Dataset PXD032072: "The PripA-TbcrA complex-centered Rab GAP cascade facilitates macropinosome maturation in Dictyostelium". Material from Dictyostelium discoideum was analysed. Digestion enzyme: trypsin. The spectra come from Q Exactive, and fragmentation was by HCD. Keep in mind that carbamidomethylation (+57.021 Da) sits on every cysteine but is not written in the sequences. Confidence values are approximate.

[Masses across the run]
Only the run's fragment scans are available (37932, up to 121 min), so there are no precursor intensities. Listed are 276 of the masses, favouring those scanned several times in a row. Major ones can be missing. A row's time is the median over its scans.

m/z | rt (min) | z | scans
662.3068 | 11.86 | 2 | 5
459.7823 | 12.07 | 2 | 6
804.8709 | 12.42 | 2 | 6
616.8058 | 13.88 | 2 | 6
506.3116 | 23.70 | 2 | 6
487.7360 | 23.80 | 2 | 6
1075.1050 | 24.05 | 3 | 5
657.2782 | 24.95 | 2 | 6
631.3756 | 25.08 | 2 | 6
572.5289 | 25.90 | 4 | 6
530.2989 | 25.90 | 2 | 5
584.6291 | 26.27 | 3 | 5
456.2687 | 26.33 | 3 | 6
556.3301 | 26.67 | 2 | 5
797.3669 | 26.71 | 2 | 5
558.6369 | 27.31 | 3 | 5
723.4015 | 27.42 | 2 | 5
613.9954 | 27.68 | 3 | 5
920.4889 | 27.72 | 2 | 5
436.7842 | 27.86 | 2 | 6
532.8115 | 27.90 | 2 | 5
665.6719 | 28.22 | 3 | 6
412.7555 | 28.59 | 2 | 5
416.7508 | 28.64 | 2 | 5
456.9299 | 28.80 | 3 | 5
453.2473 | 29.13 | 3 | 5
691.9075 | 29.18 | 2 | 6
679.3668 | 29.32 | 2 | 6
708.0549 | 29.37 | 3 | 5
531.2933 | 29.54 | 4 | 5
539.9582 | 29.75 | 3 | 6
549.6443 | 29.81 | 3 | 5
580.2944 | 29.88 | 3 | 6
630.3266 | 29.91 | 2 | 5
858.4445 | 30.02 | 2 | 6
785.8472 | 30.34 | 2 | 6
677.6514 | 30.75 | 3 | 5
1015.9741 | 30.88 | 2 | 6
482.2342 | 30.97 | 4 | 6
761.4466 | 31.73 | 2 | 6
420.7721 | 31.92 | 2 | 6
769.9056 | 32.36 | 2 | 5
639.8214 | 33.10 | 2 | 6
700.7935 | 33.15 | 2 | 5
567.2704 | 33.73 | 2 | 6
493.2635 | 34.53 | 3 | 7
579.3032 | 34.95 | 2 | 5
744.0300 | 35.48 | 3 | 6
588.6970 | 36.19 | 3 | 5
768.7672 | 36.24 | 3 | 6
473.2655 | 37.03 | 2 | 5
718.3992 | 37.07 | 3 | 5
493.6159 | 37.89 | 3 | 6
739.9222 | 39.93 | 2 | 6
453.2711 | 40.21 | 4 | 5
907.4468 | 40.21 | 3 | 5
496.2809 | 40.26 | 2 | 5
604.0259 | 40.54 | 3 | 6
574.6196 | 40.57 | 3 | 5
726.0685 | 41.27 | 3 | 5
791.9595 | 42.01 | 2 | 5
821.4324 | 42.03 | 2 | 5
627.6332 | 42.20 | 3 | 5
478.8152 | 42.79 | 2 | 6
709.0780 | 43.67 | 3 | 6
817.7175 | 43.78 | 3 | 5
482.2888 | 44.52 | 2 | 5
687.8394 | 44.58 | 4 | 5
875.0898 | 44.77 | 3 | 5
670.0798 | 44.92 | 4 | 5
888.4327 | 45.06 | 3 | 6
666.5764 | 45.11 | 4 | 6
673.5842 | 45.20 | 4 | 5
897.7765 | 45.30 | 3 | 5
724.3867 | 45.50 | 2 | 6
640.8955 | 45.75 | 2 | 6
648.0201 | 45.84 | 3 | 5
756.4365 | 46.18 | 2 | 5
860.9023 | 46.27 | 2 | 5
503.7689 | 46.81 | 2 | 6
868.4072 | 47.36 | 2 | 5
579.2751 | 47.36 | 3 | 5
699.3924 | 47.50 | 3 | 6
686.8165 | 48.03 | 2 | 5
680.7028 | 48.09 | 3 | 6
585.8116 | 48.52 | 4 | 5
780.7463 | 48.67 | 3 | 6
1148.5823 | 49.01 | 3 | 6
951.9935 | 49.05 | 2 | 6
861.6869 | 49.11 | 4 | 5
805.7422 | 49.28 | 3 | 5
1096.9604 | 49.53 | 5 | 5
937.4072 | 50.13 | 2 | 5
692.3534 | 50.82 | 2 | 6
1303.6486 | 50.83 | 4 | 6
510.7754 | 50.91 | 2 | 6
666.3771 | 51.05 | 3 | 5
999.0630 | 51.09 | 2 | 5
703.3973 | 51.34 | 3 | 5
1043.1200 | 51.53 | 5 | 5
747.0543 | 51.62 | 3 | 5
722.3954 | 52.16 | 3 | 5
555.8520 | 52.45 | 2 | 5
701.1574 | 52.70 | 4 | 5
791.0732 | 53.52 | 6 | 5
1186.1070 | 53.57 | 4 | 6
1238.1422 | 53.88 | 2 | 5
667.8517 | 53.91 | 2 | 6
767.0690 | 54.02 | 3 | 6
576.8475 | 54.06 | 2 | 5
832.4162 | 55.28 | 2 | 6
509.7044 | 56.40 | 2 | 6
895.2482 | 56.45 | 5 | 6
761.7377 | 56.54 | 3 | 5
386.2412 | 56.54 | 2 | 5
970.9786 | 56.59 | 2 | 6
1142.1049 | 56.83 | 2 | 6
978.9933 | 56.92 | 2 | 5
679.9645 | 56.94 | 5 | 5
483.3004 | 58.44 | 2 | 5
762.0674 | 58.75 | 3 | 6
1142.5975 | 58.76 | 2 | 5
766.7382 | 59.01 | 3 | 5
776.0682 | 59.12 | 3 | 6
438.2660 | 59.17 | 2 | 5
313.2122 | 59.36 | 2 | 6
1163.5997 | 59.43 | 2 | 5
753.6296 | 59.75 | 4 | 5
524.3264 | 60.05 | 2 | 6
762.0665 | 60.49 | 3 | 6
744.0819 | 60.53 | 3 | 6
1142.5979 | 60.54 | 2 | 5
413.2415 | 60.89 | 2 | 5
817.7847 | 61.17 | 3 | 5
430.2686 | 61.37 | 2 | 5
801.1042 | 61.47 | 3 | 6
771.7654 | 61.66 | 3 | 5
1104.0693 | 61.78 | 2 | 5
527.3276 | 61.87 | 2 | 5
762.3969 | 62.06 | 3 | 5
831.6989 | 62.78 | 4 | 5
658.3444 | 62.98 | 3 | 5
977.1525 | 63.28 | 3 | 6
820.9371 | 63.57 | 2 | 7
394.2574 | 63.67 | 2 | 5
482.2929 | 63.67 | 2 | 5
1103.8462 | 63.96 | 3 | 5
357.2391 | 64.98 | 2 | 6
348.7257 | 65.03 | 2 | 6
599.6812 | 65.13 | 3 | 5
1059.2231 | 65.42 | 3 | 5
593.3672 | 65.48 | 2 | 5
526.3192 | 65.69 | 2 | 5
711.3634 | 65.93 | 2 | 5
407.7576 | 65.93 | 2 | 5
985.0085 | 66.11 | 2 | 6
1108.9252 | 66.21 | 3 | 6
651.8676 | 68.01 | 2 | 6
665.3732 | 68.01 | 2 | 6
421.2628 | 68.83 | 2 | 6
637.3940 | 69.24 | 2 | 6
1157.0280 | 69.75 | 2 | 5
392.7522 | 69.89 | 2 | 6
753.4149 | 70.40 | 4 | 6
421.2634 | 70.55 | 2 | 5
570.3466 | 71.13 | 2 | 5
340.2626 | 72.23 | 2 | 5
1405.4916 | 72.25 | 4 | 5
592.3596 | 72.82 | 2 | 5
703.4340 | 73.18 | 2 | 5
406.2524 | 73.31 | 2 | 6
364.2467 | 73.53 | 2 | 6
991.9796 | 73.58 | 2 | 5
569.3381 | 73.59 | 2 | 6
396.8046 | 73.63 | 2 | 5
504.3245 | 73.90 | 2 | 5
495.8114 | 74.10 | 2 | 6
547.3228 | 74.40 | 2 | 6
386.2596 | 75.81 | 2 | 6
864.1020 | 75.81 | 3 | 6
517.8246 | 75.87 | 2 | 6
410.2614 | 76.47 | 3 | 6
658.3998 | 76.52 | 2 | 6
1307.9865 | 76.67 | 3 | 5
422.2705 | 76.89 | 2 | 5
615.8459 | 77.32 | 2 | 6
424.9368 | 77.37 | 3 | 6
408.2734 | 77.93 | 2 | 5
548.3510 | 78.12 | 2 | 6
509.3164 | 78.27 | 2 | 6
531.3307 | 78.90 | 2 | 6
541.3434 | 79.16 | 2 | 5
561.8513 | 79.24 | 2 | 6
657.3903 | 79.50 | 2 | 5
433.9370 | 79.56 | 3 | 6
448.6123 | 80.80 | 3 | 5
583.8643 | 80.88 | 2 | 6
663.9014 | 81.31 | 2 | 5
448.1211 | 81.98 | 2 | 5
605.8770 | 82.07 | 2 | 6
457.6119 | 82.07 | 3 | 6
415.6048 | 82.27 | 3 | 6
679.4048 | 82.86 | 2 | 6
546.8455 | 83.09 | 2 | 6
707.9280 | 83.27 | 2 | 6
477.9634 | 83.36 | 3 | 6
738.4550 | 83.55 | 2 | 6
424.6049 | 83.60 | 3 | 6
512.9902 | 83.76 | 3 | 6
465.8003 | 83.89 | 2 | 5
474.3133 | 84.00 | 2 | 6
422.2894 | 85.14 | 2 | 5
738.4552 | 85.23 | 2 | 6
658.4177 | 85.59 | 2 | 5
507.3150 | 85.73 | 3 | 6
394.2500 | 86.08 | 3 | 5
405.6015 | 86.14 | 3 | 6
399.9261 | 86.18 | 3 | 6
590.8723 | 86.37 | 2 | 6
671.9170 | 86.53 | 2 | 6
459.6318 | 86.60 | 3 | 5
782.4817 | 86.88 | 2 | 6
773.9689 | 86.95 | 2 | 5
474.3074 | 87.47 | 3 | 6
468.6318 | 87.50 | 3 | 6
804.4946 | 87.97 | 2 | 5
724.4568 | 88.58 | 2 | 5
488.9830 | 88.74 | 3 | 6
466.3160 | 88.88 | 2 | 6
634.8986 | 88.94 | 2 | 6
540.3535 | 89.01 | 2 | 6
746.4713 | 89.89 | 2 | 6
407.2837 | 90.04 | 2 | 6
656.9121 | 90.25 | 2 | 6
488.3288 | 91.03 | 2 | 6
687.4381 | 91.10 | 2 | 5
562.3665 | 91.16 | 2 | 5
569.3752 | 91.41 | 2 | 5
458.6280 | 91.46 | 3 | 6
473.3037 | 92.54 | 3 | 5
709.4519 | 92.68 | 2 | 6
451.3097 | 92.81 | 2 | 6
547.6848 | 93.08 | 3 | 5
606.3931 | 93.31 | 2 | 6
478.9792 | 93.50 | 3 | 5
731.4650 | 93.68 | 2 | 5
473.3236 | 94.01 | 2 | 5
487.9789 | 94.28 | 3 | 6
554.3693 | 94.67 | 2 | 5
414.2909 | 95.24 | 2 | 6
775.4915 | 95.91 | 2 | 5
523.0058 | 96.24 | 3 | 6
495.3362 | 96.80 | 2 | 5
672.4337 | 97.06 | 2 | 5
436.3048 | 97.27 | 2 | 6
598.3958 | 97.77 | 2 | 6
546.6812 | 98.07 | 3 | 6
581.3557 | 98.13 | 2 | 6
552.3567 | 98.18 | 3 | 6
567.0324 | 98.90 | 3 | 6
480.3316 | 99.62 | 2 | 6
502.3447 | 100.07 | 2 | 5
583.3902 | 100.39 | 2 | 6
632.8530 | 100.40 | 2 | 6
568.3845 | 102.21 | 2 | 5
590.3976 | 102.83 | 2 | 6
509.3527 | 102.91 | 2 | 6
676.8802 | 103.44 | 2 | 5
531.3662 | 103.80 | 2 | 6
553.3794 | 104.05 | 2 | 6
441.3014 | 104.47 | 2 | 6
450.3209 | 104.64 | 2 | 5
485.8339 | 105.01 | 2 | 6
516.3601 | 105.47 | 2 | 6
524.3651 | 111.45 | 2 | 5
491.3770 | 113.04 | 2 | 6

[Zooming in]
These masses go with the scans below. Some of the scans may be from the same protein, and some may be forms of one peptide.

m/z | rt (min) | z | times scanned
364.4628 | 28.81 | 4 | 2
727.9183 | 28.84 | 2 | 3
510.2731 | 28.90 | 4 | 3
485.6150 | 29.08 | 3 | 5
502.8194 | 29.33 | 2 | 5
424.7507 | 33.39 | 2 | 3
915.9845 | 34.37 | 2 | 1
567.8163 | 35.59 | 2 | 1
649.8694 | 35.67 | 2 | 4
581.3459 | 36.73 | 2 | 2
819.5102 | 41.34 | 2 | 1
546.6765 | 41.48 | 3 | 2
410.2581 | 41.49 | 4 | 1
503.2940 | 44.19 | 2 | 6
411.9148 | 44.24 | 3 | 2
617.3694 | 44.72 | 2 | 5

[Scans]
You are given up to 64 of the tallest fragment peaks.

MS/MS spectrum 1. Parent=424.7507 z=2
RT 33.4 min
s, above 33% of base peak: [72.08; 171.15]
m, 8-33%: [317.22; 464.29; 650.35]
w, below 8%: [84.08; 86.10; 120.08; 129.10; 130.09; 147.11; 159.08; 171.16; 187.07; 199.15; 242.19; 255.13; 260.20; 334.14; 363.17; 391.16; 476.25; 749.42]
Peak identities:
imm V: 72.08
a(2): 171.15
y(6): 650.35
y(4): 464.29
y(3): 317.22
y(1): 147.11
GEFG internal: 391.16
y(1)-H2O: 129.10
b(2): 199.15
imm F: 120.08
y(7): 749.42
imm L/I: 86.10
imm K-NH3: 84.08
y(1)-NH3: 130.09
y(2): 260.20
GEF internal: 334.14
GE internal: 187.07
GE-CO internal: 159.08
y(2)-H2O: 242.19
Potential peptides:
* VVGEFGLK: confident, 99%
Protein: Small ribosomal subunit protein uS4 (rps9, P14132)

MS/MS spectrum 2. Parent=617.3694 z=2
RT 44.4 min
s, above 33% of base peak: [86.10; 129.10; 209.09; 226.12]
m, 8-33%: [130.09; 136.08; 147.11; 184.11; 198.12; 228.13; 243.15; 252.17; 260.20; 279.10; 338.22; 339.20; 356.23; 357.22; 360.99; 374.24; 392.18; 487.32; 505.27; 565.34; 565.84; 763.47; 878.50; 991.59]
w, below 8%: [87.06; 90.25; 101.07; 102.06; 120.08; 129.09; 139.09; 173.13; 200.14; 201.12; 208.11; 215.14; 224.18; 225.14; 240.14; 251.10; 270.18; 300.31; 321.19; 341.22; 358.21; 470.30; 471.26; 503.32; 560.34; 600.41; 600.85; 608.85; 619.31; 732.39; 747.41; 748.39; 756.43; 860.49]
Peak identities:
y(1)-H2O: 129.10
imm L/I: 86.10
b(2)-NH3: 226.12
y(7): 878.50
y(8): 991.59
LDY internal: 392.18
b(2): 243.15
y(1): 147.11
y(3): 374.24
b(3): 356.23
imm Y: 136.08
y(4): 487.32
y(1)-NH3: 130.09
y(6): 763.47
b(3)-NH3: 339.20
y(2): 260.20
DY internal: 279.10
y(3)-NH3: 357.22
LDYI internal: 505.27
LN internal: 228.13
b(3)-H2O: 338.22
b(6): 747.41
a(1): 87.06
y(9)++: 560.34
y(5): 600.41
parent-NH3++: 608.85
b(2)-H2O: 225.14
b(4): 471.26
b(7): 860.49
DY-CO internal: 251.10
y(4)-NH3: 470.30
LN-CO internal: 200.14
ILN internal: 341.22
Potential peptides:
* NKLDYILNLK: confident, 99%
Protein: Small ribosomal subunit protein uS4 (rps9, P14132)

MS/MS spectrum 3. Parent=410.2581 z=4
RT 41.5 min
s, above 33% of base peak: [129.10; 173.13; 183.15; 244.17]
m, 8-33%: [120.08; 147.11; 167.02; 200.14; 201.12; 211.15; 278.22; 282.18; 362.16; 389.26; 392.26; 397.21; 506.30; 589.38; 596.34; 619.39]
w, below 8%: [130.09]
Peak identities:
y(2): 244.17
y(1)-H2O: 129.10
PLAD internal: 397.21
imm F: 120.08
b(5): 589.38
PIA internal: 282.18
y(1): 147.11
b(3): 389.26
y(1)-NH3: 130.09
Potential peptides:
* KLFLSPIAKPLADPK: probable, 90%
Protein: H/ACA ribonucleoprotein complex subunit 2 (nola2, Q54H53)

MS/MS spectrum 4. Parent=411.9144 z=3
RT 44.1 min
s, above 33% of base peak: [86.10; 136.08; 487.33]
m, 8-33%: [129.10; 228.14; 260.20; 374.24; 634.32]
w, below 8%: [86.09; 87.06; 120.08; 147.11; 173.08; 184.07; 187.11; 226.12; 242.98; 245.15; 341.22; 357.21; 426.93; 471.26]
The same neutral mass as scan 2, in a different charge state and at about the same time. Shared peaks include that scan's b(4), y(1), y(2), y(3) and y(4).
Peak identities:
imm L/I: 86.10
imm Y: 136.08
y(4): 487.33
LN internal: 228.14
y(1)-H2O: 129.10
y(3): 374.24
y(2): 260.20
b(5): 634.32
y(1): 147.11
ILN internal: 341.22
b(4): 471.26
y(3)-NH3: 357.21
b(2)-NH3: 226.12
a(1): 87.06
Potential peptides:
* NKLDYILNLK: confident, 99%
Protein: Small ribosomal subunit protein uS4 (rps9, P14132)

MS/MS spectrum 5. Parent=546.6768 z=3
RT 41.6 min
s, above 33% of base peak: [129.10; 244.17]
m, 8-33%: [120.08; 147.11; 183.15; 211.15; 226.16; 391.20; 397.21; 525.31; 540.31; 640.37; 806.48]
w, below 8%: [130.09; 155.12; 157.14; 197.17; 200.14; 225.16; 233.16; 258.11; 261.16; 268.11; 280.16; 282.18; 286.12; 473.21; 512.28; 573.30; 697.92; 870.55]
Peak identities:
y(2): 244.17
y(1)-H2O: 129.10
PLAD internal: 397.21
PI-CO internal: 183.15
y(6): 640.37
y(5)-H2O: 525.31
y(1): 147.11
imm F: 120.08
PI internal: 211.15
y(2)-H2O: 226.16
LF internal: 261.16
b(13)++: 697.92
PIA internal: 282.18
AK internal: 200.14
b(8): 870.55
LF-CO internal: 233.16
b(2)-NH3: 225.16
y(1)-NH3: 130.09
Potential peptides:
* KLFLSPIAKPLADPK: probable, 90%
Protein: H/ACA ribonucleoprotein complex subunit 2 (nola2, Q54H53)

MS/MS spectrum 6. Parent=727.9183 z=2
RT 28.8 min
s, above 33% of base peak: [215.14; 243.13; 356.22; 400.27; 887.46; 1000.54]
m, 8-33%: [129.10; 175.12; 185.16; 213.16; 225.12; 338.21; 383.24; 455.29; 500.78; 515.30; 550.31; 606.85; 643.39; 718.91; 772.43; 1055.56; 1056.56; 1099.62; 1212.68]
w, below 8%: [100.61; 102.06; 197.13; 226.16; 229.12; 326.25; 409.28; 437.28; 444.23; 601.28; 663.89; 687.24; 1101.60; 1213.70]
Peak identities:
y(3): 400.27
b(2): 243.13
y(8): 1000.54
a(2): 215.14
y(7): 887.46
b(3): 356.22
y(1): 175.12
y(9): 1099.62
y(6): 772.43
y(10)++: 606.85
b(3)-H2O: 338.21
parent-H2O++: 718.91
y(9)++: 550.31
b(9) isotope: 1056.56
b(9): 1055.56
LV-CO internal: 185.16
y(8)++: 500.78
b(2)-H2O: 225.12
LV internal: 213.16
y(5): 643.39
b(4): 455.29
y(4): 515.30
y(3)-NH3: 383.24
b(4)-H2O: 437.28
a(1): 102.06
LLV internal: 326.25
PK internal: 226.16
y(7)++: 444.23
LD internal: 229.12
Potential peptides:
* ELLVLDEKDPKR: confident, 99%
Protein: Small ribosomal subunit protein uS4 (rps9, P14132)

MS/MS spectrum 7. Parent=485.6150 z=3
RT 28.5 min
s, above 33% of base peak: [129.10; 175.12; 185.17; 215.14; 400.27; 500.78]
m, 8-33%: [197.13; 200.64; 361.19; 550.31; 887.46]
The same neutral mass as scan 6, at another charge and at about the same time. Recurring here: scan 6's y(1), y(3), y(7), y(8)++ and y(9)++.
Peak identities:
y(3): 400.27
y(8)++: 500.78
a(2): 215.14
y(1): 175.12
y(3)++: 200.64
y(9)++: 550.31
y(7): 887.46
Potential peptides:
* ELLVLDEKDPKR: probable, 90%
Protein: Small ribosomal subunit protein uS4 (rps9, P14132)

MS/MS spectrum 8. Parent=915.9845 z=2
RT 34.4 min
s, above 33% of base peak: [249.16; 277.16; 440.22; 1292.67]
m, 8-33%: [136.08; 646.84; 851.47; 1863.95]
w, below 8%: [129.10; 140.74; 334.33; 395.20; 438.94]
Peak identities:
y(13): 1292.67
b(2): 277.16
b(3): 440.22
a(2): 249.16
imm Y: 136.08
y(13)++: 646.84
b(7): 851.47
y(1)-H2O: 129.10
Potential peptides:
* YIYVPSKESLGTASSTK: probable, 90%
Protein: H/ACA ribonucleoprotein complex subunit 2 (nola2, Q54H53)

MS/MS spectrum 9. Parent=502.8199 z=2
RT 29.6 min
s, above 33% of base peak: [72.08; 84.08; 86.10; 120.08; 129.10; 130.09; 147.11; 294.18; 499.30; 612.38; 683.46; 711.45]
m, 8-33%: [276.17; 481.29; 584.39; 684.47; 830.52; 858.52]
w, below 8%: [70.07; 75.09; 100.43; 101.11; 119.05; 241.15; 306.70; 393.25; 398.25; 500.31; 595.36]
Peak identities:
imm F: 120.08
y(1): 147.11
y(1)-H2O: 129.10
b(6): 711.45
y(2): 294.18
imm K-NH3: 84.08
imm V: 72.08
a(6): 683.46
b(5): 612.38
y(1)-NH3: 130.09
imm L/I: 86.10
b(4): 499.30
y(7)-H2O: 830.52
b(7): 858.52
a(5): 584.39
y(2)-H2O: 276.17
b(4)-H2O: 481.29
y(3): 393.25
b(3): 398.25
b(5)-NH3: 595.36
b(5)++: 306.70
b(4)-H2O++: 241.15
imm K: 101.11
Potential peptides:
* RLQTLVFK: confident, 99%
Protein: Small ribosomal subunit protein uS4 (rps9, P14132)

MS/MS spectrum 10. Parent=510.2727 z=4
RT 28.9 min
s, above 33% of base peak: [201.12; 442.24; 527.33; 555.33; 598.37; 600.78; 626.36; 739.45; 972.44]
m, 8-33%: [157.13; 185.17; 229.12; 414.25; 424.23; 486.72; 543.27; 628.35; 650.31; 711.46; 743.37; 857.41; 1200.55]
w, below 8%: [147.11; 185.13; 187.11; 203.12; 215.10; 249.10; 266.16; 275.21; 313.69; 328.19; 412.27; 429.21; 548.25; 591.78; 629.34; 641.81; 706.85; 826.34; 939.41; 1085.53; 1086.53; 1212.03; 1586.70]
Peak identities:
b(6): 626.36
b(5): 555.33
b(4): 442.24
SI internal: 201.12
y(8): 972.44
b(7): 739.45
y(10)++: 600.78
a(5): 527.33
a(6): 598.37
y(11)++: 650.31
a(7): 711.46
y(9)++: 543.27
y(10): 1200.55
y(5): 628.35
a(4): 414.25
y(7): 857.41
b(4)-H2O: 424.23
IA-CO internal: 157.13
y(6): 743.37
y(8)++: 486.72
DL internal: 229.12
y(3): 412.27
HK internal: 266.16
y(12)++: 706.85
y(1): 147.11
y(9) isotope: 1086.53
VD internal: 215.10
LVD internal: 328.19
y(7)++: 429.21
y(10)-H2O++: 591.78
y(9): 1085.53
y(2): 275.21
b(6)++: 313.69
VD-CO internal: 187.11
IA internal: 185.13
Potential peptides:
* RPTSIALVDLDNDSEHKK: confident, 99%
Protein: H/ACA ribonucleoprotein complex subunit 2 (nola2, Q54H53)

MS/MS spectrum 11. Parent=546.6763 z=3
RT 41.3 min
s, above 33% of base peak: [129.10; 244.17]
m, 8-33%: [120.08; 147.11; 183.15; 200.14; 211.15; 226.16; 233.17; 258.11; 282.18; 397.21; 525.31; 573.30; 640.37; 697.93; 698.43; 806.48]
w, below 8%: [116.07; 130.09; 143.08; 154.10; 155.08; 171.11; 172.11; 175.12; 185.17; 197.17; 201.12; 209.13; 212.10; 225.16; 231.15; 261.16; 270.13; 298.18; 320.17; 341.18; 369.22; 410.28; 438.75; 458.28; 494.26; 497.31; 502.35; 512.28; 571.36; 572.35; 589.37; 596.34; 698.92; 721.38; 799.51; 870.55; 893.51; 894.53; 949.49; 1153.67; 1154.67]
The same precursor as scan 5 and at about the same time. Recurring here: scan 5's b(8), b(13)++, y(1), y(2) and y(6).
Peak identities:
y(2): 244.17
y(1)-H2O: 129.10
PLAD internal: 397.21
y(1): 147.11
imm F: 120.08
y(6): 640.37
y(2)-H2O: 226.16
b(13)++ isotope: 698.43
y(5)-H2O: 525.31
PIA internal: 282.18
b(13)++: 697.93
b(5): 589.37
PIAK internal: 410.28
y(1)-NH3: 130.09
SPIA internal: 369.22
b(5)-H2O: 571.36
PLADP internal: 494.26
b(5)-NH3: 572.35
b(7): 799.51
LSP internal: 298.18
y(13)++: 698.92
b(2)-NH3: 225.16
b(8): 870.55
y(3)-H2O: 341.18
Potential peptides:
* KLFLSPIAKPLADPK: confident, 99%
Protein: H/ACA ribonucleoprotein complex subunit 2 (nola2, Q54H53)

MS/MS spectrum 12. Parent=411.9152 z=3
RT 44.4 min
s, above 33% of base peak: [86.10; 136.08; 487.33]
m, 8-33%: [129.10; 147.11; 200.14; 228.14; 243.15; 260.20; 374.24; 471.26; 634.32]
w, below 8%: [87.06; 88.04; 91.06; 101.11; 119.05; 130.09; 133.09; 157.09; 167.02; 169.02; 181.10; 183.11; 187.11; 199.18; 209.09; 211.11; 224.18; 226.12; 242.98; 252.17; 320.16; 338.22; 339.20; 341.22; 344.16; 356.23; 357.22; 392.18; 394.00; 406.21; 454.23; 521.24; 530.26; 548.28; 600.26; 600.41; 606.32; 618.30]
Same neutral mass as scan 2, in a different charge state and at about the same time. Shared peaks include that scan's b(2), b(3), b(4), y(1), y(2), y(3), y(4) and y(5).
Peak identities:
imm L/I: 86.10
imm Y: 136.08
y(4): 487.33
LN internal: 228.14
y(1)-H2O: 129.10
y(2): 260.20
y(1): 147.11
b(4): 471.26
b(5): 634.32
LN-CO internal: 200.14
y(3): 374.24
b(2): 243.15
y(3)-NH3: 357.22
ILN internal: 341.22
b(2)-NH3: 226.12
y(1)-NH3: 130.09
y(5): 600.41
b(3)-H2O: 338.22
LDY internal: 392.18
b(3)-NH3: 339.20
b(4)-NH3: 454.23
b(3): 356.23
imm D: 88.04
a(5): 606.32
imm K: 101.11
a(1): 87.06
Potential peptides:
* NKLDYILNLK: confident, 99%
Protein: Small ribosomal subunit protein uS4 (rps9, P14132)

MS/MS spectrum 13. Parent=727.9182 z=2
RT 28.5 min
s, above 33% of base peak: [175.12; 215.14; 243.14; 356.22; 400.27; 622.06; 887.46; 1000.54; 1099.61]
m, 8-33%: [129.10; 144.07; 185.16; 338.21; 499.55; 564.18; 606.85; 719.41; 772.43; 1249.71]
The same precursor as scan 6 and at about the same time. Recurring here: scan 6's b(3), y(1), y(3), y(6), y(7), y(8), y(9) and y(10)++.
Peak identities:
y(3): 400.27
y(8): 1000.54
b(2): 243.14
y(1): 175.12
a(2): 215.14
y(9): 1099.61
b(3): 356.22
y(7): 887.46
y(6): 772.43
parent-NH3++: 719.41
y(10)++: 606.85
b(3)-H2O: 338.21
Potential peptides:
* ELLVLDEKDPKR: confident, 99%
Protein: Small ribosomal subunit protein uS4 (rps9, P14132)

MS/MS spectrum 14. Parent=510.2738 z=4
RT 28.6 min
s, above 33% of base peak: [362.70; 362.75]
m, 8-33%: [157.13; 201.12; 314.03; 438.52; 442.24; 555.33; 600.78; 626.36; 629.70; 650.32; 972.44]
Same precursor as scan 10 and at about the same time. Shared peaks include scan 10's b(4), b(5), b(6), y(8), y(10)++ and y(11)++.
Peak identities:
b(4): 442.24
y(8): 972.44
b(6): 626.36
b(5): 555.33
y(10)++: 600.78
y(11)++: 650.32
Potential peptides:
* RPTSIALVDLDNDSEHKK: probable, 90%
Protein: H/ACA ribonucleoprotein complex subunit 2 (nola2, Q54H53)

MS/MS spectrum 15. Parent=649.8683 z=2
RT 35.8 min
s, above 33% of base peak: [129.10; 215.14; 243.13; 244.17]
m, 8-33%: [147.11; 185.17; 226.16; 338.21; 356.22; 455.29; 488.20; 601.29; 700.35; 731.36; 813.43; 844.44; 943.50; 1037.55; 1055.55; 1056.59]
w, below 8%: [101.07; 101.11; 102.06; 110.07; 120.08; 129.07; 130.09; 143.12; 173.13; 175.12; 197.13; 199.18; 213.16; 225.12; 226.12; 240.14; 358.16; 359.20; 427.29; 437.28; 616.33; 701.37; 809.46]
Relative to scan 13, the neutral mass is about 156.10 Da lighter. Recurring here: that scan's b(2) and b(3). Moved by the same mass: scan 13's y(3) to 244.17 (y(2) here), y(6) to 616.33 (y(5) here), y(7) to 731.36 (y(6) here), y(8) to 844.44 (y(7) here).
Peak identities:
y(2): 244.17
b(2): 243.13
a(2): 215.14
y(1)-H2O: 129.10
b(3): 356.22
y(7): 844.44
y(1): 147.11
y(2)-H2O: 226.16
DEKD internal: 488.20
LV-CO internal: 185.17
b(9)-H2O: 1037.55
y(6): 731.36
b(4): 455.29
b(3)-H2O: 338.21
b(2)-H2O: 225.12
a(1): 102.06
y(1)-NH3: 130.09
y(5): 616.33
LV internal: 213.16
LDE internal: 358.16
a(4): 427.29
b(4)-H2O: 437.28
imm K: 101.11
Potential peptides:
* ELLVLDEKDPK: confident, 99%
Protein: Small ribosomal subunit protein uS4 (rps9, P14132)

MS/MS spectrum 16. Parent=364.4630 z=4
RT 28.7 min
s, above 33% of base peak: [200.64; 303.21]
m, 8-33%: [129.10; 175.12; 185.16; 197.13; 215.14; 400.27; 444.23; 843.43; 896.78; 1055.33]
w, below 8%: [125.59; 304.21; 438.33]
Same neutral mass as scan 7, in a different charge state and at about the same time. The peaks in common include that scan's y(1), y(3) and y(3)++.
Peak identities:
y(3)++: 200.64
y(2): 303.21
y(1): 175.12
a(2): 215.14
y(3): 400.27
y(7)++: 444.23
Potential peptides:
* ELLVLDEKDPKR: probable, 90%
Protein: Small ribosomal subunit protein uS4 (rps9, P14132)

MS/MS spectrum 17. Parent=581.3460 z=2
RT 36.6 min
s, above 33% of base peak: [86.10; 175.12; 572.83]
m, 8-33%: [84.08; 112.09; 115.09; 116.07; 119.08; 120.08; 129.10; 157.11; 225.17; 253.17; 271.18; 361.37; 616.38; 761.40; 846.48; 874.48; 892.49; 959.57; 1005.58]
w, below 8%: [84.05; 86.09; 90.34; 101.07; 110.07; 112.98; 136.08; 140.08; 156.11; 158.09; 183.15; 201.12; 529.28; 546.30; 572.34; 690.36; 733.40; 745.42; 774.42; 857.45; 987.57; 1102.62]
Peak identities:
imm L/I: 86.10
parent-NH3++: 572.83
y(1): 175.12
b(7): 761.40
b(8): 874.48
y(1)-H2O: 157.11
imm R-NH3: 112.09
y(6): 616.38
y(9): 1005.58
imm F: 120.08
y(8): 892.49
a(9): 959.57
a(8): 846.48
y(2)-NH3: 271.18
b(2)-NH3: 253.17
y(1)-NH3: 158.09
imm E-H2O: 84.05
b(9): 987.57
b(4)-NH3: 529.28
b(8)-NH3: 857.45
parent-H2O++: 572.34
a(7): 733.40
y(7): 745.42
b(4): 546.30
b(6): 690.36
Potential peptides:
* RIFEGSALLR: confident, 99%
Protein: Small ribosomal subunit protein uS4 (rps9, P14132)

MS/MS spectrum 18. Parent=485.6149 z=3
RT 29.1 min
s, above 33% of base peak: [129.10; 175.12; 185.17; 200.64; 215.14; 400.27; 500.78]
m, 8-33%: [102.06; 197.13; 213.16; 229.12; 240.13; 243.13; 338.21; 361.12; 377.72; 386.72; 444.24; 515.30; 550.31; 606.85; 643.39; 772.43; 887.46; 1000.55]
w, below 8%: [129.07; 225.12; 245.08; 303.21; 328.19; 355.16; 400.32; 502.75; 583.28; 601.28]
The same neutral mass as scan 16, in a different charge state and at about the same time. Shared peaks include scan 16's y(1), y(2), y(3), y(3)++ and y(7)++.
Peak identities:
y(3): 400.27
y(8)++: 500.78
a(2): 215.14
LV-CO internal: 185.17
y(3)++: 200.64
y(1): 175.12
y(9)++: 550.31
y(7)++: 444.24
y(7): 887.46
LV internal: 213.16
y(10)++: 606.85
y(6)-H2O++: 377.72
y(6)++: 386.72
b(2): 243.13
y(5): 643.39
y(4): 515.30
y(8): 1000.55
LD internal: 229.12
b(3)-H2O: 338.21
y(6): 772.43
a(1): 102.06
y(2): 303.21
b(2)-H2O: 225.12
VLD internal: 328.19
DE internal: 245.08
Potential peptides:
* ELLVLDEKDPKR: confident, 99%
Protein: Small ribosomal subunit protein uS4 (rps9, P14132)

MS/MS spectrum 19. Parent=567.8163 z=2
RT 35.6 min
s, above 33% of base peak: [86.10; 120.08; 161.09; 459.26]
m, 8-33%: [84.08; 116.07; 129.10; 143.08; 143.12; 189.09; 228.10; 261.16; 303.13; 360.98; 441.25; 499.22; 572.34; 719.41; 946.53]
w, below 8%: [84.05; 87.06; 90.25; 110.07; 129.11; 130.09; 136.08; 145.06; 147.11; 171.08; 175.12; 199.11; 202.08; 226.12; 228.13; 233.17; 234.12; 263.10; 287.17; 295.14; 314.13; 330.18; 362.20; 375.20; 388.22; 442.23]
Peak identities:
y(4): 459.26
imm F: 120.08
imm L/I: 86.10
a(2): 161.09
y(2): 261.16
b(2): 189.09
y(1)-H2O: 129.10
y(4)-H2O: 441.25
y(6): 719.41
y(9): 946.53
b(4): 303.13
b(3)-H2O: 228.10
y(5): 572.34
imm K-NH3: 84.08
GGIF internal: 375.20
y(1): 147.11
SG internal: 145.06
y(4)-NH3: 442.23
y(3): 362.20
b(2)-H2O: 171.08
SGG internal: 202.08
PT internal: 199.11
GGI internal: 228.13
imm N: 87.06
y(1)-NH3: 130.09
Potential peptides:
* TSGGIFIPTNK: confident, 99%
Protein: 10 kDa heat shock protein, mitochondrial (hspe1, Q54J68)

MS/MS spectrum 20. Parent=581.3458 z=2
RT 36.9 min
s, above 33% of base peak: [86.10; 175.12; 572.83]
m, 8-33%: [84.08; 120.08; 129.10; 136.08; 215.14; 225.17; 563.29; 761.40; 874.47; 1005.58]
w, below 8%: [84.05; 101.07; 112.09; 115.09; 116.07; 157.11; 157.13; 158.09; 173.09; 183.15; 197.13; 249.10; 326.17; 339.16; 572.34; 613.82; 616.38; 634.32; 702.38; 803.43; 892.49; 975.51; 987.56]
Same precursor as scan 17 and at about the same time. Recurring here: that scan's b(7), b(8), b(9), y(1), y(6), y(8) and y(9).
Peak identities:
imm L/I: 86.10
y(1): 175.12
parent-NH3++: 572.83
imm F: 120.08
b(8): 874.47
b(7): 761.40
y(9): 1005.58
imm R-NH3: 112.09
b(9): 987.56
y(1)-H2O: 157.11
imm E-H2O: 84.05
y(8): 892.49
y(1)-NH3: 158.09
parent-H2O++: 572.34
y(6): 616.38
Potential peptides:
* RIFEGSALLR: confident, 99%
Protein: Small ribosomal subunit protein uS4 (rps9, P14132)

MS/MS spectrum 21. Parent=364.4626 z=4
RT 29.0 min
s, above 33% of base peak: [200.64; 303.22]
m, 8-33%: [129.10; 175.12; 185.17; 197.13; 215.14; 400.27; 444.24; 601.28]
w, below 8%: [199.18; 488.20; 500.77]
Same neutral mass as scan 6, at another charge and at about the same time. Recurring here: that scan's y(1), y(3), y(7)++ and y(8)++.
Peak identities:
y(3)++: 200.64
y(2): 303.22
y(3): 400.27
y(1): 175.12
y(7)++: 444.24
a(2): 215.14
y(8)++: 500.77
DEKD internal: 488.20
Potential peptides:
* ELLVLDEKDPKR: probable, 90%
Protein: Small ribosomal subunit protein uS4 (rps9, P14132)

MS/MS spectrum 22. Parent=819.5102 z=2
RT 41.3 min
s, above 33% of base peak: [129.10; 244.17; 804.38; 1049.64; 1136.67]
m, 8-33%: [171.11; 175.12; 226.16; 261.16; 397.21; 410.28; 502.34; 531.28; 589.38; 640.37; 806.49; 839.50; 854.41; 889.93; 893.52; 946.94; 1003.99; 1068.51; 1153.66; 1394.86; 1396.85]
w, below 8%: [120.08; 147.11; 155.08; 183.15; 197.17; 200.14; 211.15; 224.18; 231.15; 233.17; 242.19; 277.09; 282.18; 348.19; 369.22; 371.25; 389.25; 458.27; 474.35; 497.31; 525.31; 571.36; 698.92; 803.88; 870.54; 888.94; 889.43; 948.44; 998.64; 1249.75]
Same neutral mass as scan 11, at another charge and at about the same time. The peaks in common include scan 11's b(5), b(8), y(1), y(2), y(6) and y(13)++.
Peak identities:
y(2): 244.17
y(10): 1049.64
y(1)-H2O: 129.10
y(11): 1136.67
y(6): 640.37
b(13): 1394.86
b(5): 589.38
PLAD internal: 397.21
y(13): 1396.85
PIAK internal: 410.28
y(2)-H2O: 226.16
b(4): 502.34
LF internal: 261.16
y(8): 839.50
y(5)-H2O: 525.31
b(9): 998.64
LF-CO internal: 233.17
b(8): 870.54
y(1): 147.11
PIA internal: 282.18
b(5)-H2O: 571.36
y(12): 1249.75
y(13)++: 698.92
b(3)-H2O: 371.25
PI internal: 211.15
a(4): 474.35
imm F: 120.08
AK internal: 200.14
b(2): 242.19
PI-CO internal: 183.15
b(3): 389.25
FLS internal: 348.19
SPIA internal: 369.22
b(2)-H2O: 224.18
Potential peptides:
* KLFLSPIAKPLADPK: confident, 99%
Protein: H/ACA ribonucleoprotein complex subunit 2 (nola2, Q54H53)

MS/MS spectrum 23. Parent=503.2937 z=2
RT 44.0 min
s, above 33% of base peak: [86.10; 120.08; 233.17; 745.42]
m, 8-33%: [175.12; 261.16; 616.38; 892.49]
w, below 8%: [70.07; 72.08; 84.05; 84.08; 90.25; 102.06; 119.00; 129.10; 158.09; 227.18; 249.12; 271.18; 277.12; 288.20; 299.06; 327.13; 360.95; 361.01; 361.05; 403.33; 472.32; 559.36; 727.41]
Compared with scan 20, the neutral mass is about 156.10 Da lighter. The peaks in common include scan 20's y(1), y(6) and y(8).
Peak identities:
imm L/I: 86.10
imm F: 120.08
y(7): 745.42
a(2): 233.17
y(6): 616.38
y(8): 892.49
y(1): 175.12
b(2): 261.16
FE-CO internal: 249.12
FE internal: 277.12
y(5): 559.36
y(7)-H2O: 727.41
imm E-H2O: 84.05
y(4): 472.32
y(1)-NH3: 158.09
y(2): 288.20
LL internal: 227.18
y(2)-NH3: 271.18
imm E: 102.06
Potential peptides:
* IFEGSALLR: confident, 99%
Protein: Small ribosomal subunit protein uS4 (rps9, P14132)

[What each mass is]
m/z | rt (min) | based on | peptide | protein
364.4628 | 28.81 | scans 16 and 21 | ELLVLDEKDPKR | rps9
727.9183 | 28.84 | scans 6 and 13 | ELLVLDEKDPKR | rps9
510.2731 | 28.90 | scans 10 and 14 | RPTSIALVDLDNDSEHKK | nola2
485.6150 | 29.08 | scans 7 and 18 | ELLVLDEKDPKR | rps9
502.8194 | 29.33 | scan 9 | RLQTLVFK | rps9
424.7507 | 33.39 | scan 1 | VVGEFGLK | rps9
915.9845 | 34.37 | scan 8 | YIYVPSKESLGTASSTK | nola2
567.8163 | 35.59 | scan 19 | TSGGIFIPTNK | hspe1
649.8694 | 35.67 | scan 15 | ELLVLDEKDPK | rps9
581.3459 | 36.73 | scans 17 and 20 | RIFEGSALLR | rps9
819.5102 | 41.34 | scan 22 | KLFLSPIAKPLADPK | nola2
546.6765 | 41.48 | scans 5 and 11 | KLFLSPIAKPLADPK | nola2
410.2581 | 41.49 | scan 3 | KLFLSPIAKPLADPK | nola2
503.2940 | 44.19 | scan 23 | IFEGSALLR | rps9
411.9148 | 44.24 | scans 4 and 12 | NKLDYILNLK | rps9
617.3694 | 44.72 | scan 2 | NKLDYILNLK | rps9

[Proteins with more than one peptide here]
- Scans 1, 2, 4, 6, 7, 9, 12, 13, 15, 16, 17, 18, 20, 21 and 23: 7 peptides of Small ribosomal subunit protein uS4 (rps9, P14132). These scans cover residues 27-34, 55-75, 88-97 and 105-112 of its 185 residues.
- Scans 3, 5, 8, 10, 11, 14 and 22: 3 peptides of H/ACA ribonucleoprotein complex subunit 2 (nola2, Q54H53). These scans cover residues 13-27 and 96-130 of its 144 residues.